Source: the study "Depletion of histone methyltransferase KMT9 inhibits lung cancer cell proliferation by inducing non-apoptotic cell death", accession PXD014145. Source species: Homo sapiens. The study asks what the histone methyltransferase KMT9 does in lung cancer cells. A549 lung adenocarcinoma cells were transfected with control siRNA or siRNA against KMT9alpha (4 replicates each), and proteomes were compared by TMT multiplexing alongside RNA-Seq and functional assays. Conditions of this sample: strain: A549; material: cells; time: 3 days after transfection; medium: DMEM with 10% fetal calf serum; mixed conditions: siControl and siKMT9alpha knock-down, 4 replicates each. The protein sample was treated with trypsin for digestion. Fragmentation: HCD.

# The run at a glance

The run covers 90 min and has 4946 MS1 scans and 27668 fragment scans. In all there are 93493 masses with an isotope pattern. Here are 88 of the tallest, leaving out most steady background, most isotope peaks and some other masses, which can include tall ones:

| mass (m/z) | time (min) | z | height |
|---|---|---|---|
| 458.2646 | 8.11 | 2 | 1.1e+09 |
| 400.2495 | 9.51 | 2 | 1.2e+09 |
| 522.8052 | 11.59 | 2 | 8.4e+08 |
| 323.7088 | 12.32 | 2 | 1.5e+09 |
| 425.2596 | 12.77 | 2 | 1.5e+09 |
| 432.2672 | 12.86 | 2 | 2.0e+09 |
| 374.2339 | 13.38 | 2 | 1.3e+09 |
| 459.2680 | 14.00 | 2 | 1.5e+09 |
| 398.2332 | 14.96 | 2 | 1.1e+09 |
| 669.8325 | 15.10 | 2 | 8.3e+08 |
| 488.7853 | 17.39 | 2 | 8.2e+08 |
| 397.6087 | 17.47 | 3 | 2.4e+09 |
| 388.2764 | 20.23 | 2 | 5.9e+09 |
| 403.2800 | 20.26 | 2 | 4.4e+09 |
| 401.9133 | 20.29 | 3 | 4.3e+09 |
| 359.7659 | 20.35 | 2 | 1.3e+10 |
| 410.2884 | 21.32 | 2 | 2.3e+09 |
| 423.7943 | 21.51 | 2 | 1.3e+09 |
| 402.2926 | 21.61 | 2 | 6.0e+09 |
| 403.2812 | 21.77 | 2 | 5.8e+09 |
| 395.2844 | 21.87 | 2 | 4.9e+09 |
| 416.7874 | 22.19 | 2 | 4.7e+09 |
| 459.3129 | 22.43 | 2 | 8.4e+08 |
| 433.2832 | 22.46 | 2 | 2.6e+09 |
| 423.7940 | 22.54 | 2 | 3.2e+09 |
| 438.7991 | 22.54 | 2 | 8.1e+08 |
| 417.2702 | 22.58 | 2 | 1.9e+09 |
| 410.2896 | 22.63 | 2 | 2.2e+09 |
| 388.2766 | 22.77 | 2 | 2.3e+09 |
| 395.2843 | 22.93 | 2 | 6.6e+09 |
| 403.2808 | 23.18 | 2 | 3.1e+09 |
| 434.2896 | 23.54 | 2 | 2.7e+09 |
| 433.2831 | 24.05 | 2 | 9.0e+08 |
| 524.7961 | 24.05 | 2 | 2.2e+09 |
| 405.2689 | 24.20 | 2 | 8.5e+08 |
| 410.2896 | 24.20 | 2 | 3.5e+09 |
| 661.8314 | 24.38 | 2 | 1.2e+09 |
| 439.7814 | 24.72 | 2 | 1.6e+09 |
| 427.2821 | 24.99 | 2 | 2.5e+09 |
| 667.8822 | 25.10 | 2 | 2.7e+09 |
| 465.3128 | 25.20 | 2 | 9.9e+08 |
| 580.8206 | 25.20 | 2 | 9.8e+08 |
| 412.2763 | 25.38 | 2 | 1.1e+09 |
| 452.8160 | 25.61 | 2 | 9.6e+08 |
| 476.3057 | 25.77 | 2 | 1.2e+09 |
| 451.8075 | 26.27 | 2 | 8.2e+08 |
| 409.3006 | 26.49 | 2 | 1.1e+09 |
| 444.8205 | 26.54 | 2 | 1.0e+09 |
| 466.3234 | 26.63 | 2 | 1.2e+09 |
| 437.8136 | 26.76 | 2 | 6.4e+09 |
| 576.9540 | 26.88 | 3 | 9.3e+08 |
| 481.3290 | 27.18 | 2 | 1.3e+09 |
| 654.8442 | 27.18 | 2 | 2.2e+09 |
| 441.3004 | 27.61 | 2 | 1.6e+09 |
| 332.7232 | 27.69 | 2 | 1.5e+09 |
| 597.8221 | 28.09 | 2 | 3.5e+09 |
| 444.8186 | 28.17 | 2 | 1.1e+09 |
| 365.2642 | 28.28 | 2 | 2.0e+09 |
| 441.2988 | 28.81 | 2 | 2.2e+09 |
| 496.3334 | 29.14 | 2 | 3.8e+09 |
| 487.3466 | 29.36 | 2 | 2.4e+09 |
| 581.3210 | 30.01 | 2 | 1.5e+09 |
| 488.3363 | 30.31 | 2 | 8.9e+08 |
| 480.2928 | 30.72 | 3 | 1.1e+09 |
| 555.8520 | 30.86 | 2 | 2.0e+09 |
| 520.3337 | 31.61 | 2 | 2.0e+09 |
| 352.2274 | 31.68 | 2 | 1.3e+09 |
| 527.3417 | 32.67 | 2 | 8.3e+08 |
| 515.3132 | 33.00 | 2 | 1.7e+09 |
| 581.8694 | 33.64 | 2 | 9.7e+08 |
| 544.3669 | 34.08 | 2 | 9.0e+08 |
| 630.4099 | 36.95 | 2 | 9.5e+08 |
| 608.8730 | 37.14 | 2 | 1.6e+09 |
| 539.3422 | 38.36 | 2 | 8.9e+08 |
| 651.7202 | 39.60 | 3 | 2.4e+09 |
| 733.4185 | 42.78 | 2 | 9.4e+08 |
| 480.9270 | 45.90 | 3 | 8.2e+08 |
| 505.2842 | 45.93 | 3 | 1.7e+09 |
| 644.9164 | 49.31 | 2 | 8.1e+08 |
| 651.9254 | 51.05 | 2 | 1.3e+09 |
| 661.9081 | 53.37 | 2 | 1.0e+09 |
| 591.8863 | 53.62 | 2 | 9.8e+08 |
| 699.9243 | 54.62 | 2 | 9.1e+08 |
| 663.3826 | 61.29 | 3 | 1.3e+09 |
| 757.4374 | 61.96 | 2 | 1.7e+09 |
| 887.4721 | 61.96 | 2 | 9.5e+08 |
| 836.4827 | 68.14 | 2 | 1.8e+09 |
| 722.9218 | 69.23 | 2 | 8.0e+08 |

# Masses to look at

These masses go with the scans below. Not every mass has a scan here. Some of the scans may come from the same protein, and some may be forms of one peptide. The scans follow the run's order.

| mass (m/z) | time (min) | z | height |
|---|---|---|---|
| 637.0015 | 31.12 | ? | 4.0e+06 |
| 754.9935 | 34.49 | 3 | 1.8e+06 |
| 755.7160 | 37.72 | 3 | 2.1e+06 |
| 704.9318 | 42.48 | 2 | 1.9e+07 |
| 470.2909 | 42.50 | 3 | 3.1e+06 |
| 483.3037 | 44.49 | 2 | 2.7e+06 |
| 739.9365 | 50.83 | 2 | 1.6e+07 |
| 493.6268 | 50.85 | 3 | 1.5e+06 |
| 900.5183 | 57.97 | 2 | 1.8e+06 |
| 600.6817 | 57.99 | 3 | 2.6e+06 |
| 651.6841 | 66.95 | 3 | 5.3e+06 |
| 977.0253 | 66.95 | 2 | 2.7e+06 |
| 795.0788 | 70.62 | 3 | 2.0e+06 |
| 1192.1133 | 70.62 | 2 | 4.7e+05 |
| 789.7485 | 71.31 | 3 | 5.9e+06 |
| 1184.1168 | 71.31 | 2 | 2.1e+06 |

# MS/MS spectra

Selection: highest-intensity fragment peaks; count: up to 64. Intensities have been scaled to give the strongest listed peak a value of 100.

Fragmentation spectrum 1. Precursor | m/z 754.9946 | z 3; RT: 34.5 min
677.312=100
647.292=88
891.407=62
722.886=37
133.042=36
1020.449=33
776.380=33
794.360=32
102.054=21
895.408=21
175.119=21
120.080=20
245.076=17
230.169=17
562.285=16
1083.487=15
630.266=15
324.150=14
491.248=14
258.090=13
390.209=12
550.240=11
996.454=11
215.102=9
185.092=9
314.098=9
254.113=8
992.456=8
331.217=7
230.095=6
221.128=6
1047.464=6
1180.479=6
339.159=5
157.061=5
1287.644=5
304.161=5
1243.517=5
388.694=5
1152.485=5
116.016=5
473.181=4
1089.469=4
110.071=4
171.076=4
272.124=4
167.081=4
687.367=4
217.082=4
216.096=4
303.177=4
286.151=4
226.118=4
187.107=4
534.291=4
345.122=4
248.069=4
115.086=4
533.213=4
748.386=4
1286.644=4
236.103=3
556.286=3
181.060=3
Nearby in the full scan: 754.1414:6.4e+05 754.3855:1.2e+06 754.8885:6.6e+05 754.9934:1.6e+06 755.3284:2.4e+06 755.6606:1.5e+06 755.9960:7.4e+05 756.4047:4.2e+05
Peptide matches:
1. (tmt)-TC(cam)ADVDEC(cam)STTFPC(cam)SQR: firm
Peaks accounted for:
- 102.054: Imm-E
- 120.080: Imm-F
- 133.042: Imm-C(cam)
- 175.119: y1
- 187.107: internal DV-CO
- 215.102: internal DV
- 216.096: internal SQ
- 217.082: internal DE-CO
- 230.095: internal PC(cam)-CO
- 230.169: whole tag
- 245.076: internal DE
- 248.069: internal C(cam)S
- 258.090: internal PC(cam)
- 286.151: y2-NH3
- 303.177: y2
- 324.150: y5++
- 331.217: b1
- 345.122: internal PC(cam)S
- 390.209: y3
- 473.181: internal PC(cam)SQ
- 491.248: b2
- 533.213: y4-NH3
- 534.291: a3
- 550.240: y4
- 562.285: b3
- 630.266: y5-NH3
- 647.292: y5
- 677.312: b4
- 748.386: a5
- 776.380: b5
- 794.360: y6
- 891.407: b6
- 895.408: y7
- 992.456: a7
- 996.454: y8
- 1020.449: b7
- 1083.487: y9
- 1152.485: a8
- 1180.479: b8
- 1243.517: y10

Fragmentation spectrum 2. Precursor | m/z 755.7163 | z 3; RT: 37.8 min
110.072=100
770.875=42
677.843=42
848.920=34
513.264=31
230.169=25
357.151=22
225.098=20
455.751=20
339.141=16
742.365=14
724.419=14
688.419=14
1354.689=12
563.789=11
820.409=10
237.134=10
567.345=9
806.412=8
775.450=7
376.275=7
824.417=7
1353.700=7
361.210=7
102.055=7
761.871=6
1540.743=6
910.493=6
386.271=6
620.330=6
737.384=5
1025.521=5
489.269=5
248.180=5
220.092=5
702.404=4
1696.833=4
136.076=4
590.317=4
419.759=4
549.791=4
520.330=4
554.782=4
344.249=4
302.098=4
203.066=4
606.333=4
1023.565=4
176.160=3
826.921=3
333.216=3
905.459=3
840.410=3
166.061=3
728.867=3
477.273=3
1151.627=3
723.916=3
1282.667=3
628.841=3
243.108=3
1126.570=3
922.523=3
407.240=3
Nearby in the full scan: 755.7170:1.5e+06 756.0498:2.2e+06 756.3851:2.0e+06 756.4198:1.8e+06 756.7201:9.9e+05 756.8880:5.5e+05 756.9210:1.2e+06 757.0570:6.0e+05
Peptide matches:
1. (tmt)-RPTPNDDTLDEGVGLVHSN: firm
Peaks accounted for:
- 102.055: Imm-E
- 110.072: Imm-H
- 203.066: y2-NH3
- 220.092: y2
- 225.098: internal HS
- 230.169: whole tag
- 237.134: internal VH
- 302.098: internal DEG
- 339.141: y3-H2O
- 357.151: y3
- 386.271: b1
- 407.240: internal GLVH
- 455.751: b6++
- 513.264: b7++
- 554.782: b8-H2O++
- 563.789: b8++
- 567.345: b3-NH3
- 620.330: b9++
- 677.843: b10++
- 742.365: b11++
- 761.871: b12-H2O++
- 770.875: b12++
- 820.409: b13++
- 840.410: b14-NH3++
- 848.920: b14++
- 905.459: b15++
- 910.493: b6
- 1025.521: b7
- 1126.570: b8
- 1354.689: b10
- 1540.743: b12
- 1696.833: b14

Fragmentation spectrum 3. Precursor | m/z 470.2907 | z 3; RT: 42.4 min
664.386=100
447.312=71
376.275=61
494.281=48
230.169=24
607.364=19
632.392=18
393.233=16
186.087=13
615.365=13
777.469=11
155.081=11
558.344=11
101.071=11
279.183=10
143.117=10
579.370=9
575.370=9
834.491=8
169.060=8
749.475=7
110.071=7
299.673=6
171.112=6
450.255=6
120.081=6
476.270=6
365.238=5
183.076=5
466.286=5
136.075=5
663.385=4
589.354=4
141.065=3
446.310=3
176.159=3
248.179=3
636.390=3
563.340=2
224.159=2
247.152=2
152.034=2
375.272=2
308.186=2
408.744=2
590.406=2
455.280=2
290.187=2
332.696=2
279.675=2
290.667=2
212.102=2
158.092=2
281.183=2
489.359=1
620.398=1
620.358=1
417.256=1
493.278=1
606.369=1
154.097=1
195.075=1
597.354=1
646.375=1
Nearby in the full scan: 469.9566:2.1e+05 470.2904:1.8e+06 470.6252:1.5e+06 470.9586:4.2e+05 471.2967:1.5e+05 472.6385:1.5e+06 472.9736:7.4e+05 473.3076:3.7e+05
Peptide matches:
1. (tmt)-YTIGLGQAK(tmt): firm
Peaks accounted for:
- 101.071: Imm-Q
- 136.075: Imm-Y
- 143.117: internal IG-CO
- 158.092: internal GQ-CO
- 171.112: internal IG
- 186.087: internal GQ
- 224.159: y2++
- 230.169: whole tag
- 279.675: y3-NH3++
- 308.186: y4-NH3++
- 365.238: a1
- 376.275: y1
- 393.233: b1
- 447.312: y2
- 466.286: a2
- 476.270: b2-H2O
- 494.281: b2
- 558.344: y3-NH3
- 575.370: y3
- 579.370: a3
- 589.354: b3-H2O
- 607.364: b3
- 615.365: y4-NH3
- 632.392: y4
- 636.390: a4
- 646.375: b4-H2O
- 664.386: b4
- 749.475: a5
- 777.469: b5
- 834.491: b6

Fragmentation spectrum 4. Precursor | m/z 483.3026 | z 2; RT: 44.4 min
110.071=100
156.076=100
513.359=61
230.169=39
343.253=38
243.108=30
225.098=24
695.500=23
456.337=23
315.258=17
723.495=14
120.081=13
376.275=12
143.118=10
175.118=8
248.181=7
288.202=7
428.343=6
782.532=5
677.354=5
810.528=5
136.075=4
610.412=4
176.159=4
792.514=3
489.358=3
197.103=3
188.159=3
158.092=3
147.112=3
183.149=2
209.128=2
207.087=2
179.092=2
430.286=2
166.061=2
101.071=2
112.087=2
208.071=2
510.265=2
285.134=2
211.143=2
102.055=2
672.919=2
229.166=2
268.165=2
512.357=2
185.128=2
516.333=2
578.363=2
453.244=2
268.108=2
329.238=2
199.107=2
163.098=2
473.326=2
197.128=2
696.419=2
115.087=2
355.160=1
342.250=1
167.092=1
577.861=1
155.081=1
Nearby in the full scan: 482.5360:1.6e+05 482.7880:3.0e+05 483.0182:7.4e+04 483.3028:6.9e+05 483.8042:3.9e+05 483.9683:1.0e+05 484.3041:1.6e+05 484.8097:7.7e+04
Peptide matches:
1. (tmt)-LIGPLSH: tentative
2. (tmt)-ILGPLSH: tentative
The I/L forms fit the peaks equally well.
Fragments explained for the first candidate:
- 110.071: Imm-H
- 155.081: internal GP
- 156.076: y1
- 183.149: internal PL-CO
- 211.143: internal PL
- 225.098: y2-H2O
- 230.169: whole tag
- 243.108: y2
- 268.165: internal IGP
- 315.258: a1
- 343.253: b1
- 428.343: a2
- 453.244: y4
- 456.337: b2
- 510.265: y5
- 513.359: b3
- 610.412: b4
- 695.500: a5
- 723.495: b5
- 782.532: a6
- 792.514: b6-H2O
- 810.528: b6

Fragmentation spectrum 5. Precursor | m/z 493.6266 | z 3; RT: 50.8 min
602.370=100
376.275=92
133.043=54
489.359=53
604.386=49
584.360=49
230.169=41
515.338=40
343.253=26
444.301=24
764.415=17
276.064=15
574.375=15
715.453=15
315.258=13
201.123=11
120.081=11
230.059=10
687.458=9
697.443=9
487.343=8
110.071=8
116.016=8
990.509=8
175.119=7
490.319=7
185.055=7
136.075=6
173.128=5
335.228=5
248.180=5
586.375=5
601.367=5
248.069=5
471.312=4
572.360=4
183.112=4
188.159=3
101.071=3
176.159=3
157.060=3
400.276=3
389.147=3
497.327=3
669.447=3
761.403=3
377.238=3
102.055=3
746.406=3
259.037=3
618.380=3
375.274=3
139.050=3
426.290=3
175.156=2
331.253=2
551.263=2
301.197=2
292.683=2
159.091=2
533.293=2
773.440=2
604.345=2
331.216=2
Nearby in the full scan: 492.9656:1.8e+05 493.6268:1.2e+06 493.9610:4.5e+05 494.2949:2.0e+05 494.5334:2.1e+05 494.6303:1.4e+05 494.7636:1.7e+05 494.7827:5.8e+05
Peptide matches:
1. (tmt)-ITASLC(cam)DLK(tmt): firm
Peaks accounted for:
- 133.043: Imm-C(cam)
- 173.128: internal SL-CO
- 183.112: internal SL-H2O
- 201.123: internal SL
- 230.169: whole tag
- 248.069: internal C(cam)D-CO
- 276.064: internal C(cam)D
- 315.258: a1
- 343.253: b1
- 376.275: y1
- 389.147: internal LC(cam)D
- 426.290: b2-H2O
- 444.301: b2
- 487.343: a3
- 489.359: y2
- 497.327: b3-H2O
- 515.338: b3
- 574.375: a4
- 584.360: b4-H2O
- 586.375: y3-H2O
- 602.370: b4
- 604.386: y3
- 687.458: a5
- 697.443: b5-H2O
- 715.453: b5
- 746.406: y4-H2O
- 764.415: y4
- 990.509: b7

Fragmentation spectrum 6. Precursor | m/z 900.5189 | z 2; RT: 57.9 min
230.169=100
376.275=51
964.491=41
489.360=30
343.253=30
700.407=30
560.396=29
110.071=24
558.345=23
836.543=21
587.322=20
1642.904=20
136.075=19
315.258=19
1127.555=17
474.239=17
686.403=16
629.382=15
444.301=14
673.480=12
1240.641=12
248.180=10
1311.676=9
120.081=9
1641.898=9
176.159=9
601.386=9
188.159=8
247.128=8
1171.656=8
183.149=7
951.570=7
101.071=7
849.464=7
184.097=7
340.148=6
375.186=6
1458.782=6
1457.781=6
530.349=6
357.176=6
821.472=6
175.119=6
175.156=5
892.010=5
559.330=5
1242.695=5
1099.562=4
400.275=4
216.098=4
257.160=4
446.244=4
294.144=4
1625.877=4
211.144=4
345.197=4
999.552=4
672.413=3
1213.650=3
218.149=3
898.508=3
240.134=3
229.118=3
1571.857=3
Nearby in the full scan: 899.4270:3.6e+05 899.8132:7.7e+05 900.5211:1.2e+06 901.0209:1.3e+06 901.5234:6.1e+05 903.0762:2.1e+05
Peptide matches:
1. (tmt)-LTNAGYDYLALK(tmt): firm
Peaks accounted for:
- 136.075: Imm-Y
- 216.098: internal TN
- 230.169: whole tag
- 315.258: a1
- 343.253: b1
- 376.275: y1
- 444.301: b2
- 489.360: y2
- 530.349: a3
- 558.345: b3
- 560.396: y3
- 601.386: a4
- 629.382: b4
- 673.480: y4
- 686.403: b5
- 821.472: a6
- 836.543: y5
- 849.464: b6
- 892.010: precursor-NH3++
- 951.570: y6
- 964.491: b7
- 1099.562: a8
- 1127.555: b8
- 1171.656: y8
- 1240.641: b9
- 1242.695: y9
- 1311.676: b10
- 1457.781: y11
- 1458.782: y11 isotope

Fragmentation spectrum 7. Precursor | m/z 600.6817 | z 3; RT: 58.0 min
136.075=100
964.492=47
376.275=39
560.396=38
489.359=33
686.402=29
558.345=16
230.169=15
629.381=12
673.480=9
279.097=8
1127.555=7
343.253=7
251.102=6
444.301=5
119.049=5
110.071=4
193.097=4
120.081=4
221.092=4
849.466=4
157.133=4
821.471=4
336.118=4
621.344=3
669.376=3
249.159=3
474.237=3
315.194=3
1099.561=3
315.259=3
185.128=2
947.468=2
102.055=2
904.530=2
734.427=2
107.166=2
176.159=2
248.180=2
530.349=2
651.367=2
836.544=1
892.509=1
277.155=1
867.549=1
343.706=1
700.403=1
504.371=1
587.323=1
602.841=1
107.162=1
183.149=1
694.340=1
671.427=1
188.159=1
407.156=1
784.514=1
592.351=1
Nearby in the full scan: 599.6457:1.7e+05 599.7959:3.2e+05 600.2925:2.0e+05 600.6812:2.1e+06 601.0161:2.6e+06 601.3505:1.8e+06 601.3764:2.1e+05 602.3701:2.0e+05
The same neutral mass as scan 6, in a different charge state and at about the same time. Recurring here: that scan's b6, b7, b8, y1, y2, y3, y4 and y5.
Peptide matches:
1. (tmt)-LTNAGYDYLALK(tmt): firm
Peaks accounted for:
- 136.075: Imm-Y
- 157.133: internal LA-CO
- 185.128: internal LA
- 193.097: internal GY-CO
- 221.092: internal GY
- 230.169: whole tag
- 249.159: internal YL-CO
- 251.102: internal YD-CO
- 277.155: internal YL
- 279.097: internal YD
- 315.259: a1
- 336.118: internal GYD
- 343.253: b1
- 376.275: y1
- 407.156: internal AGYD
- 444.301: b2
- 489.359: y2
- 530.349: a3
- 558.345: b3
- 560.396: y3
- 629.381: b4
- 669.376: b5-NH3
- 673.480: y4
- 686.402: b5
- 821.471: a6
- 836.544: y5
- 849.466: b6
- 947.468: b7-NH3
- 964.492: b7
- 1099.561: a8
- 1127.555: b8

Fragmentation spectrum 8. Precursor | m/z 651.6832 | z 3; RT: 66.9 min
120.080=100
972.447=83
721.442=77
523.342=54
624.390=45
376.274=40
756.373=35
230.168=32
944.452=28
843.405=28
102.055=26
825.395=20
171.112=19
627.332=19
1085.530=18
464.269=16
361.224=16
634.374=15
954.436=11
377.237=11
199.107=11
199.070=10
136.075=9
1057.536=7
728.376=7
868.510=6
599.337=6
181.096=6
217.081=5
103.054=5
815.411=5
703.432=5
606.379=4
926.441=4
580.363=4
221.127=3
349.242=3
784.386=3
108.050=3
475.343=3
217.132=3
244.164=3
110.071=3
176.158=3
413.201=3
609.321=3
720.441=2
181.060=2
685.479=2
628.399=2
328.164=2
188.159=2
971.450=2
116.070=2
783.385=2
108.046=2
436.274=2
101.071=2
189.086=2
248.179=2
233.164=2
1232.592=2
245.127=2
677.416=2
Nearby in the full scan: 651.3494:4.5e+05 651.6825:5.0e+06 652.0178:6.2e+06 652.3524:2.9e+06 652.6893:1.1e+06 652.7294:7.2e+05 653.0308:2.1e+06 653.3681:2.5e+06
Peptide matches:
1. (tmt)-FSYESELFPTFK(tmt): firm
Peaks accounted for:
- 102.055: Imm-E
- 120.080: Imm-F
- 136.075: Imm-Y
- 171.112: internal PT-CO
- 181.096: internal PT-H2O
- 189.086: internal ES-CO
- 199.070: internal ES-H2O
- 199.107: internal PT
- 217.081: internal ES
- 217.132: internal FP-CO
- 230.168: whole tag
- 245.127: internal FP
- 349.242: a1
- 361.224: y4++
- 376.274: y1
- 377.237: b1
- 436.274: a2
- 464.269: b2
- 523.342: y2
- 599.337: y8++
- 606.379: y3-H2O
- 609.321: b3-H2O
- 624.390: y3
- 627.332: b3
- 703.432: y4-H2O
- 721.442: y4
- 728.376: a4
- 756.373: b4
- 815.411: a5
- 825.395: b5-H2O
- 843.405: b5
- 868.510: y5
- 944.452: a6
- 954.436: b6-H2O
- 972.447: b6
- 1057.536: a7
- 1085.530: b7
- 1232.592: b8

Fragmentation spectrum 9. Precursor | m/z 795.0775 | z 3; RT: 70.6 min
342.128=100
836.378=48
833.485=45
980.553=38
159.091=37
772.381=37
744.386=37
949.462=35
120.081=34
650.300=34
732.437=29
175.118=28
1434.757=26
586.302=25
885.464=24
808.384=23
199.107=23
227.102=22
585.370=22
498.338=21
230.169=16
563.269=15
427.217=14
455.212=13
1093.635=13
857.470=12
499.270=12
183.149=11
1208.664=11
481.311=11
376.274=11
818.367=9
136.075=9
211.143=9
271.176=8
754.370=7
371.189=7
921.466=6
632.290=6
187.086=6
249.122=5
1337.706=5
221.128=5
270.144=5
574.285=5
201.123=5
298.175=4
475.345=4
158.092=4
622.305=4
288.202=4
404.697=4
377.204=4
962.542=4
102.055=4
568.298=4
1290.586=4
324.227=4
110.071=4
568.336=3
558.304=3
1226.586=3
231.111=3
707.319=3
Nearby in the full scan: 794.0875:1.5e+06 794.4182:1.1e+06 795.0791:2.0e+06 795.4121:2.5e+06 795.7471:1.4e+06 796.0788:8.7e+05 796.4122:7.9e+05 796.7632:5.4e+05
Peptide matches:
1. (tmt)-M(ox)GESWIPEDLFTFSPILR: firm
Peaks accounted for:
- 102.055: Imm-E
- 120.081: Imm-F
- 158.092: y1-NH3
- 159.091: Imm-W
- 175.118: y1
- 183.149: internal IP-CO
- 199.107: internal PE-CO
- 211.143: internal IP
- 221.128: internal FT-CO
- 227.102: internal PE
- 230.169: whole tag
- 231.111: internal FT-H2O
- 249.122: internal FT
- 271.176: y2-NH3
- 288.202: y2
- 298.175: internal SPI
- 324.227: internal PIL
- 342.128: internal PED
- 377.204: b1
- 455.212: internal IPED
- 481.311: y4-NH3
- 498.338: y4
- 499.270: b3-CH4SO
- 563.269: b3
- 585.370: y5
- 586.302: b4-CH4SO
- 622.305: a4
- 632.290: b4-H2O
- 650.300: b4
- 732.437: y6
- 772.381: b5-CH4SO
- 808.384: a5
- 818.367: b5-H2O
- 833.485: y7
- 836.378: b5
- 885.464: b6-CH4SO
- 921.466: a6
- 949.462: b6
- 962.542: y8-H2O
- 980.553: y8
- 1093.635: y9
- 1208.664: y10
- 1226.586: b9-CH4SO
- 1290.586: b9
- 1337.706: y11
- 1434.757: y12

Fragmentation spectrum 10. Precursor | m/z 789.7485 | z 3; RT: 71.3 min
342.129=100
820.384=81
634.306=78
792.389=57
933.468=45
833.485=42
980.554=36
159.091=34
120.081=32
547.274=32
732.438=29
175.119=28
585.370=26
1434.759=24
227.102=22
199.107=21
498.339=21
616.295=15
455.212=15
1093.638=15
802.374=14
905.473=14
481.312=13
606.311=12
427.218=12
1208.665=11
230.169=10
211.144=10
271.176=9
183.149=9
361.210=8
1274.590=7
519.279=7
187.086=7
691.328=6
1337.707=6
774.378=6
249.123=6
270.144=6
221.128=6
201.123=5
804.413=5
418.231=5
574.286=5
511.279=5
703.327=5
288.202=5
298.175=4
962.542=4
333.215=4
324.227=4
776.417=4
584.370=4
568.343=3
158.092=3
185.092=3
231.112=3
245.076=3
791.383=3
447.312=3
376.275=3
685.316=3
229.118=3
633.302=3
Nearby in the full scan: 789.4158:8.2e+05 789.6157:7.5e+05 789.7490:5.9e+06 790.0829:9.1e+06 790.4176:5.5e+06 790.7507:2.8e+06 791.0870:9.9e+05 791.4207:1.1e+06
Relative to scan 9, this peptide measures about 15.99 Da lighter. Shared peaks include scan 9's y5, y6, y7, y8, y9, y10, y11 and y12. Moved by the same mass: scan 9's b1 to 361.210, b3 to 547.274, b4 to 634.306, b5 to 820.384, b6 to 933.468.
Peptide matches:
1. (tmt)-MGESWIPEDLFTFSPILR: firm
Peaks accounted for:
- 120.081: Imm-F
- 158.092: y1-NH3
- 159.091: Imm-W
- 175.119: y1
- 183.149: internal IP-CO
- 185.092: internal SP
- 199.107: internal PE-CO
- 201.123: internal DL-CO
- 211.144: internal IP
- 221.128: internal FT-CO
- 227.102: internal PE
- 229.118: internal DL
- 230.169: whole tag
- 231.112: internal FT-H2O
- 245.076: internal ED
- 249.123: internal FT
- 271.176: y2-NH3
- 288.202: y2
- 298.175: internal SPI
- 324.227: internal PIL
- 333.215: a1
- 342.129: internal PED
- 361.210: b1
- 418.231: b2
- 455.212: internal IPED
- 481.312: y4-NH3
- 498.339: y4
- 519.279: a3
- 547.274: b3
- 568.343: y5-NH3
- 585.370: y5
- 606.311: a4
- 616.295: b4-H2O
- 634.306: b4
- 703.327: internal PEDLFT
- 732.438: y6
- 792.389: a5
- 802.374: b5-H2O
- 820.384: b5
- 833.485: y7
- 905.473: a6
- 933.468: b6
- 962.542: y8-H2O
- 980.554: y8
- 1093.638: y9
- 1208.665: y10
- 1274.590: b9
- 1337.707: y11
- 1434.759: y12

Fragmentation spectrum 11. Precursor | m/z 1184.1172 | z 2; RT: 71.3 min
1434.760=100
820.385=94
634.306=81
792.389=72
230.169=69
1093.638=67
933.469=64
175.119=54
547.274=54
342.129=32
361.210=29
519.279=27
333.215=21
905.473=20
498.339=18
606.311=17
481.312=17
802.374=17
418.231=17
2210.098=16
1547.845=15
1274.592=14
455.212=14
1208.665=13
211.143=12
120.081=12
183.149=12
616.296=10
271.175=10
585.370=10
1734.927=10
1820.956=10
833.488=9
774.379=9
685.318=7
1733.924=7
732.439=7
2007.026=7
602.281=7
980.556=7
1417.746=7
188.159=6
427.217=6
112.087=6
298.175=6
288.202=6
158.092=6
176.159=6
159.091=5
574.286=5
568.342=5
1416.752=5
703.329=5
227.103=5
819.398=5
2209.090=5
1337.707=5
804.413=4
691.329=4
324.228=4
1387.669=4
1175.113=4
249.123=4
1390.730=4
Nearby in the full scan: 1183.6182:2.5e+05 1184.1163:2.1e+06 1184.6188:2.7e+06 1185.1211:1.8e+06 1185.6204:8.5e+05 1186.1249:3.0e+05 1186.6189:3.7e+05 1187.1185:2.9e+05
Same neutral mass as scan 10, in a different charge state and at about the same time. Recurring here: scan 10's y5, y6, y7, y8, y9, y10, y11 and y12.
Peptide matches:
1. (tmt)-MGESWIPEDLFTFSPILR: firm
Peaks accounted for:
- 112.087: Imm-R-NH3
- 120.081: Imm-F
- 158.092: y1-NH3
- 159.091: Imm-W
- 175.119: y1
- 183.149: internal IP-CO
- 211.143: internal IP
- 227.103: internal PE
- 230.169: whole tag
- 249.123: internal FT
- 271.175: y2-NH3
- 288.202: y2
- 298.175: internal SPI
- 324.228: internal PIL
- 333.215: a1
- 342.129: internal PED
- 361.210: b1
- 418.231: b2
- 455.212: internal IPED
- 481.312: y4-NH3
- 498.339: y4
- 519.279: a3
- 547.274: b3
- 568.342: y5-NH3
- 585.370: y5
- 602.281: internal PEDLF
- 606.311: a4
- 616.296: b4-H2O
- 634.306: b4
- 703.329: internal PEDLFT
- 732.439: y6
- 792.389: a5
- 802.374: b5-H2O
- 820.385: b5
- 833.488: y7
- 905.473: a6
- 933.469: b6
- 980.556: y8
- 1093.638: y9
- 1175.113: precursor-H2O++
- 1208.665: y10
- 1274.592: b9
- 1337.707: y11
- 1387.669: b10
- 1416.752: y12-H2O
- 1417.746: y12-NH3
- 1434.760: y12
- 1547.845: y13
- 1733.924: y14
- 1734.927: y14 isotope
- 1820.956: y15
- 2007.026: y17

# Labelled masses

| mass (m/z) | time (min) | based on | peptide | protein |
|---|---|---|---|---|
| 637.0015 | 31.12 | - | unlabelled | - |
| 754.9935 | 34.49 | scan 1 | (tmt)-TC(cam)ADVDEC(cam)STTFPC(cam)SQR | LRP1 |
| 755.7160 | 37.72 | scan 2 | (tmt)-RPTPNDDTLDEGVGLVHSN | HMGCS1 |
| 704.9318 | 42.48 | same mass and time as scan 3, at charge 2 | (tmt)-YTIGLGQAK(tmt) | HMGCS1 |
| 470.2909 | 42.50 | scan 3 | (tmt)-YTIGLGQAK(tmt) | HMGCS1 |
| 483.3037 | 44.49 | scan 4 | (tmt)-LIGPLSH (I or L uncertain) | POP1 (or a close relative) |
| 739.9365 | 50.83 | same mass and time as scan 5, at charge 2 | (tmt)-ITASLC(cam)DLK(tmt) | HMGCS1 |
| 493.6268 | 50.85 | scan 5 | (tmt)-ITASLC(cam)DLK(tmt) | HMGCS1 |
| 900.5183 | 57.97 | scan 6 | (tmt)-LTNAGYDYLALK(tmt) | RIOK2 |
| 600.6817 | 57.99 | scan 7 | (tmt)-LTNAGYDYLALK(tmt) | RIOK2 |
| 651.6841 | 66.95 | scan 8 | (tmt)-FSYESELFPTFK(tmt) | RIOK2 |
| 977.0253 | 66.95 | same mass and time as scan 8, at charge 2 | (tmt)-FSYESELFPTFK(tmt) | RIOK2 |
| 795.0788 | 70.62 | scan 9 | (tmt)-M(ox)GESWIPEDLFTFSPILR | COX15 |
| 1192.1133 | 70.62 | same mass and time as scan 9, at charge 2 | (tmt)-M(ox)GESWIPEDLFTFSPILR | COX15 |
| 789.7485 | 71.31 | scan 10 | (tmt)-MGESWIPEDLFTFSPILR | COX15 |
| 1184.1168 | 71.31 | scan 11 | (tmt)-MGESWIPEDLFTFSPILR | COX15 |

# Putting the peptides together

- Scans 2, 3 and 5: 3 peptides of Hydroxymethylglutaryl-CoA synthase, cytoplasmic (HMGCS1, Q01581). These scans cover residues 47-55, 401-409 and 469-487 of its 520 residues.
- Scans 6, 7 and 8: 2 peptides of Serine/threonine-protein kinase RIO2 (RIOK2, Q9BVS4). These scans cover residues 75-86 and 277-288 of its 552 residues.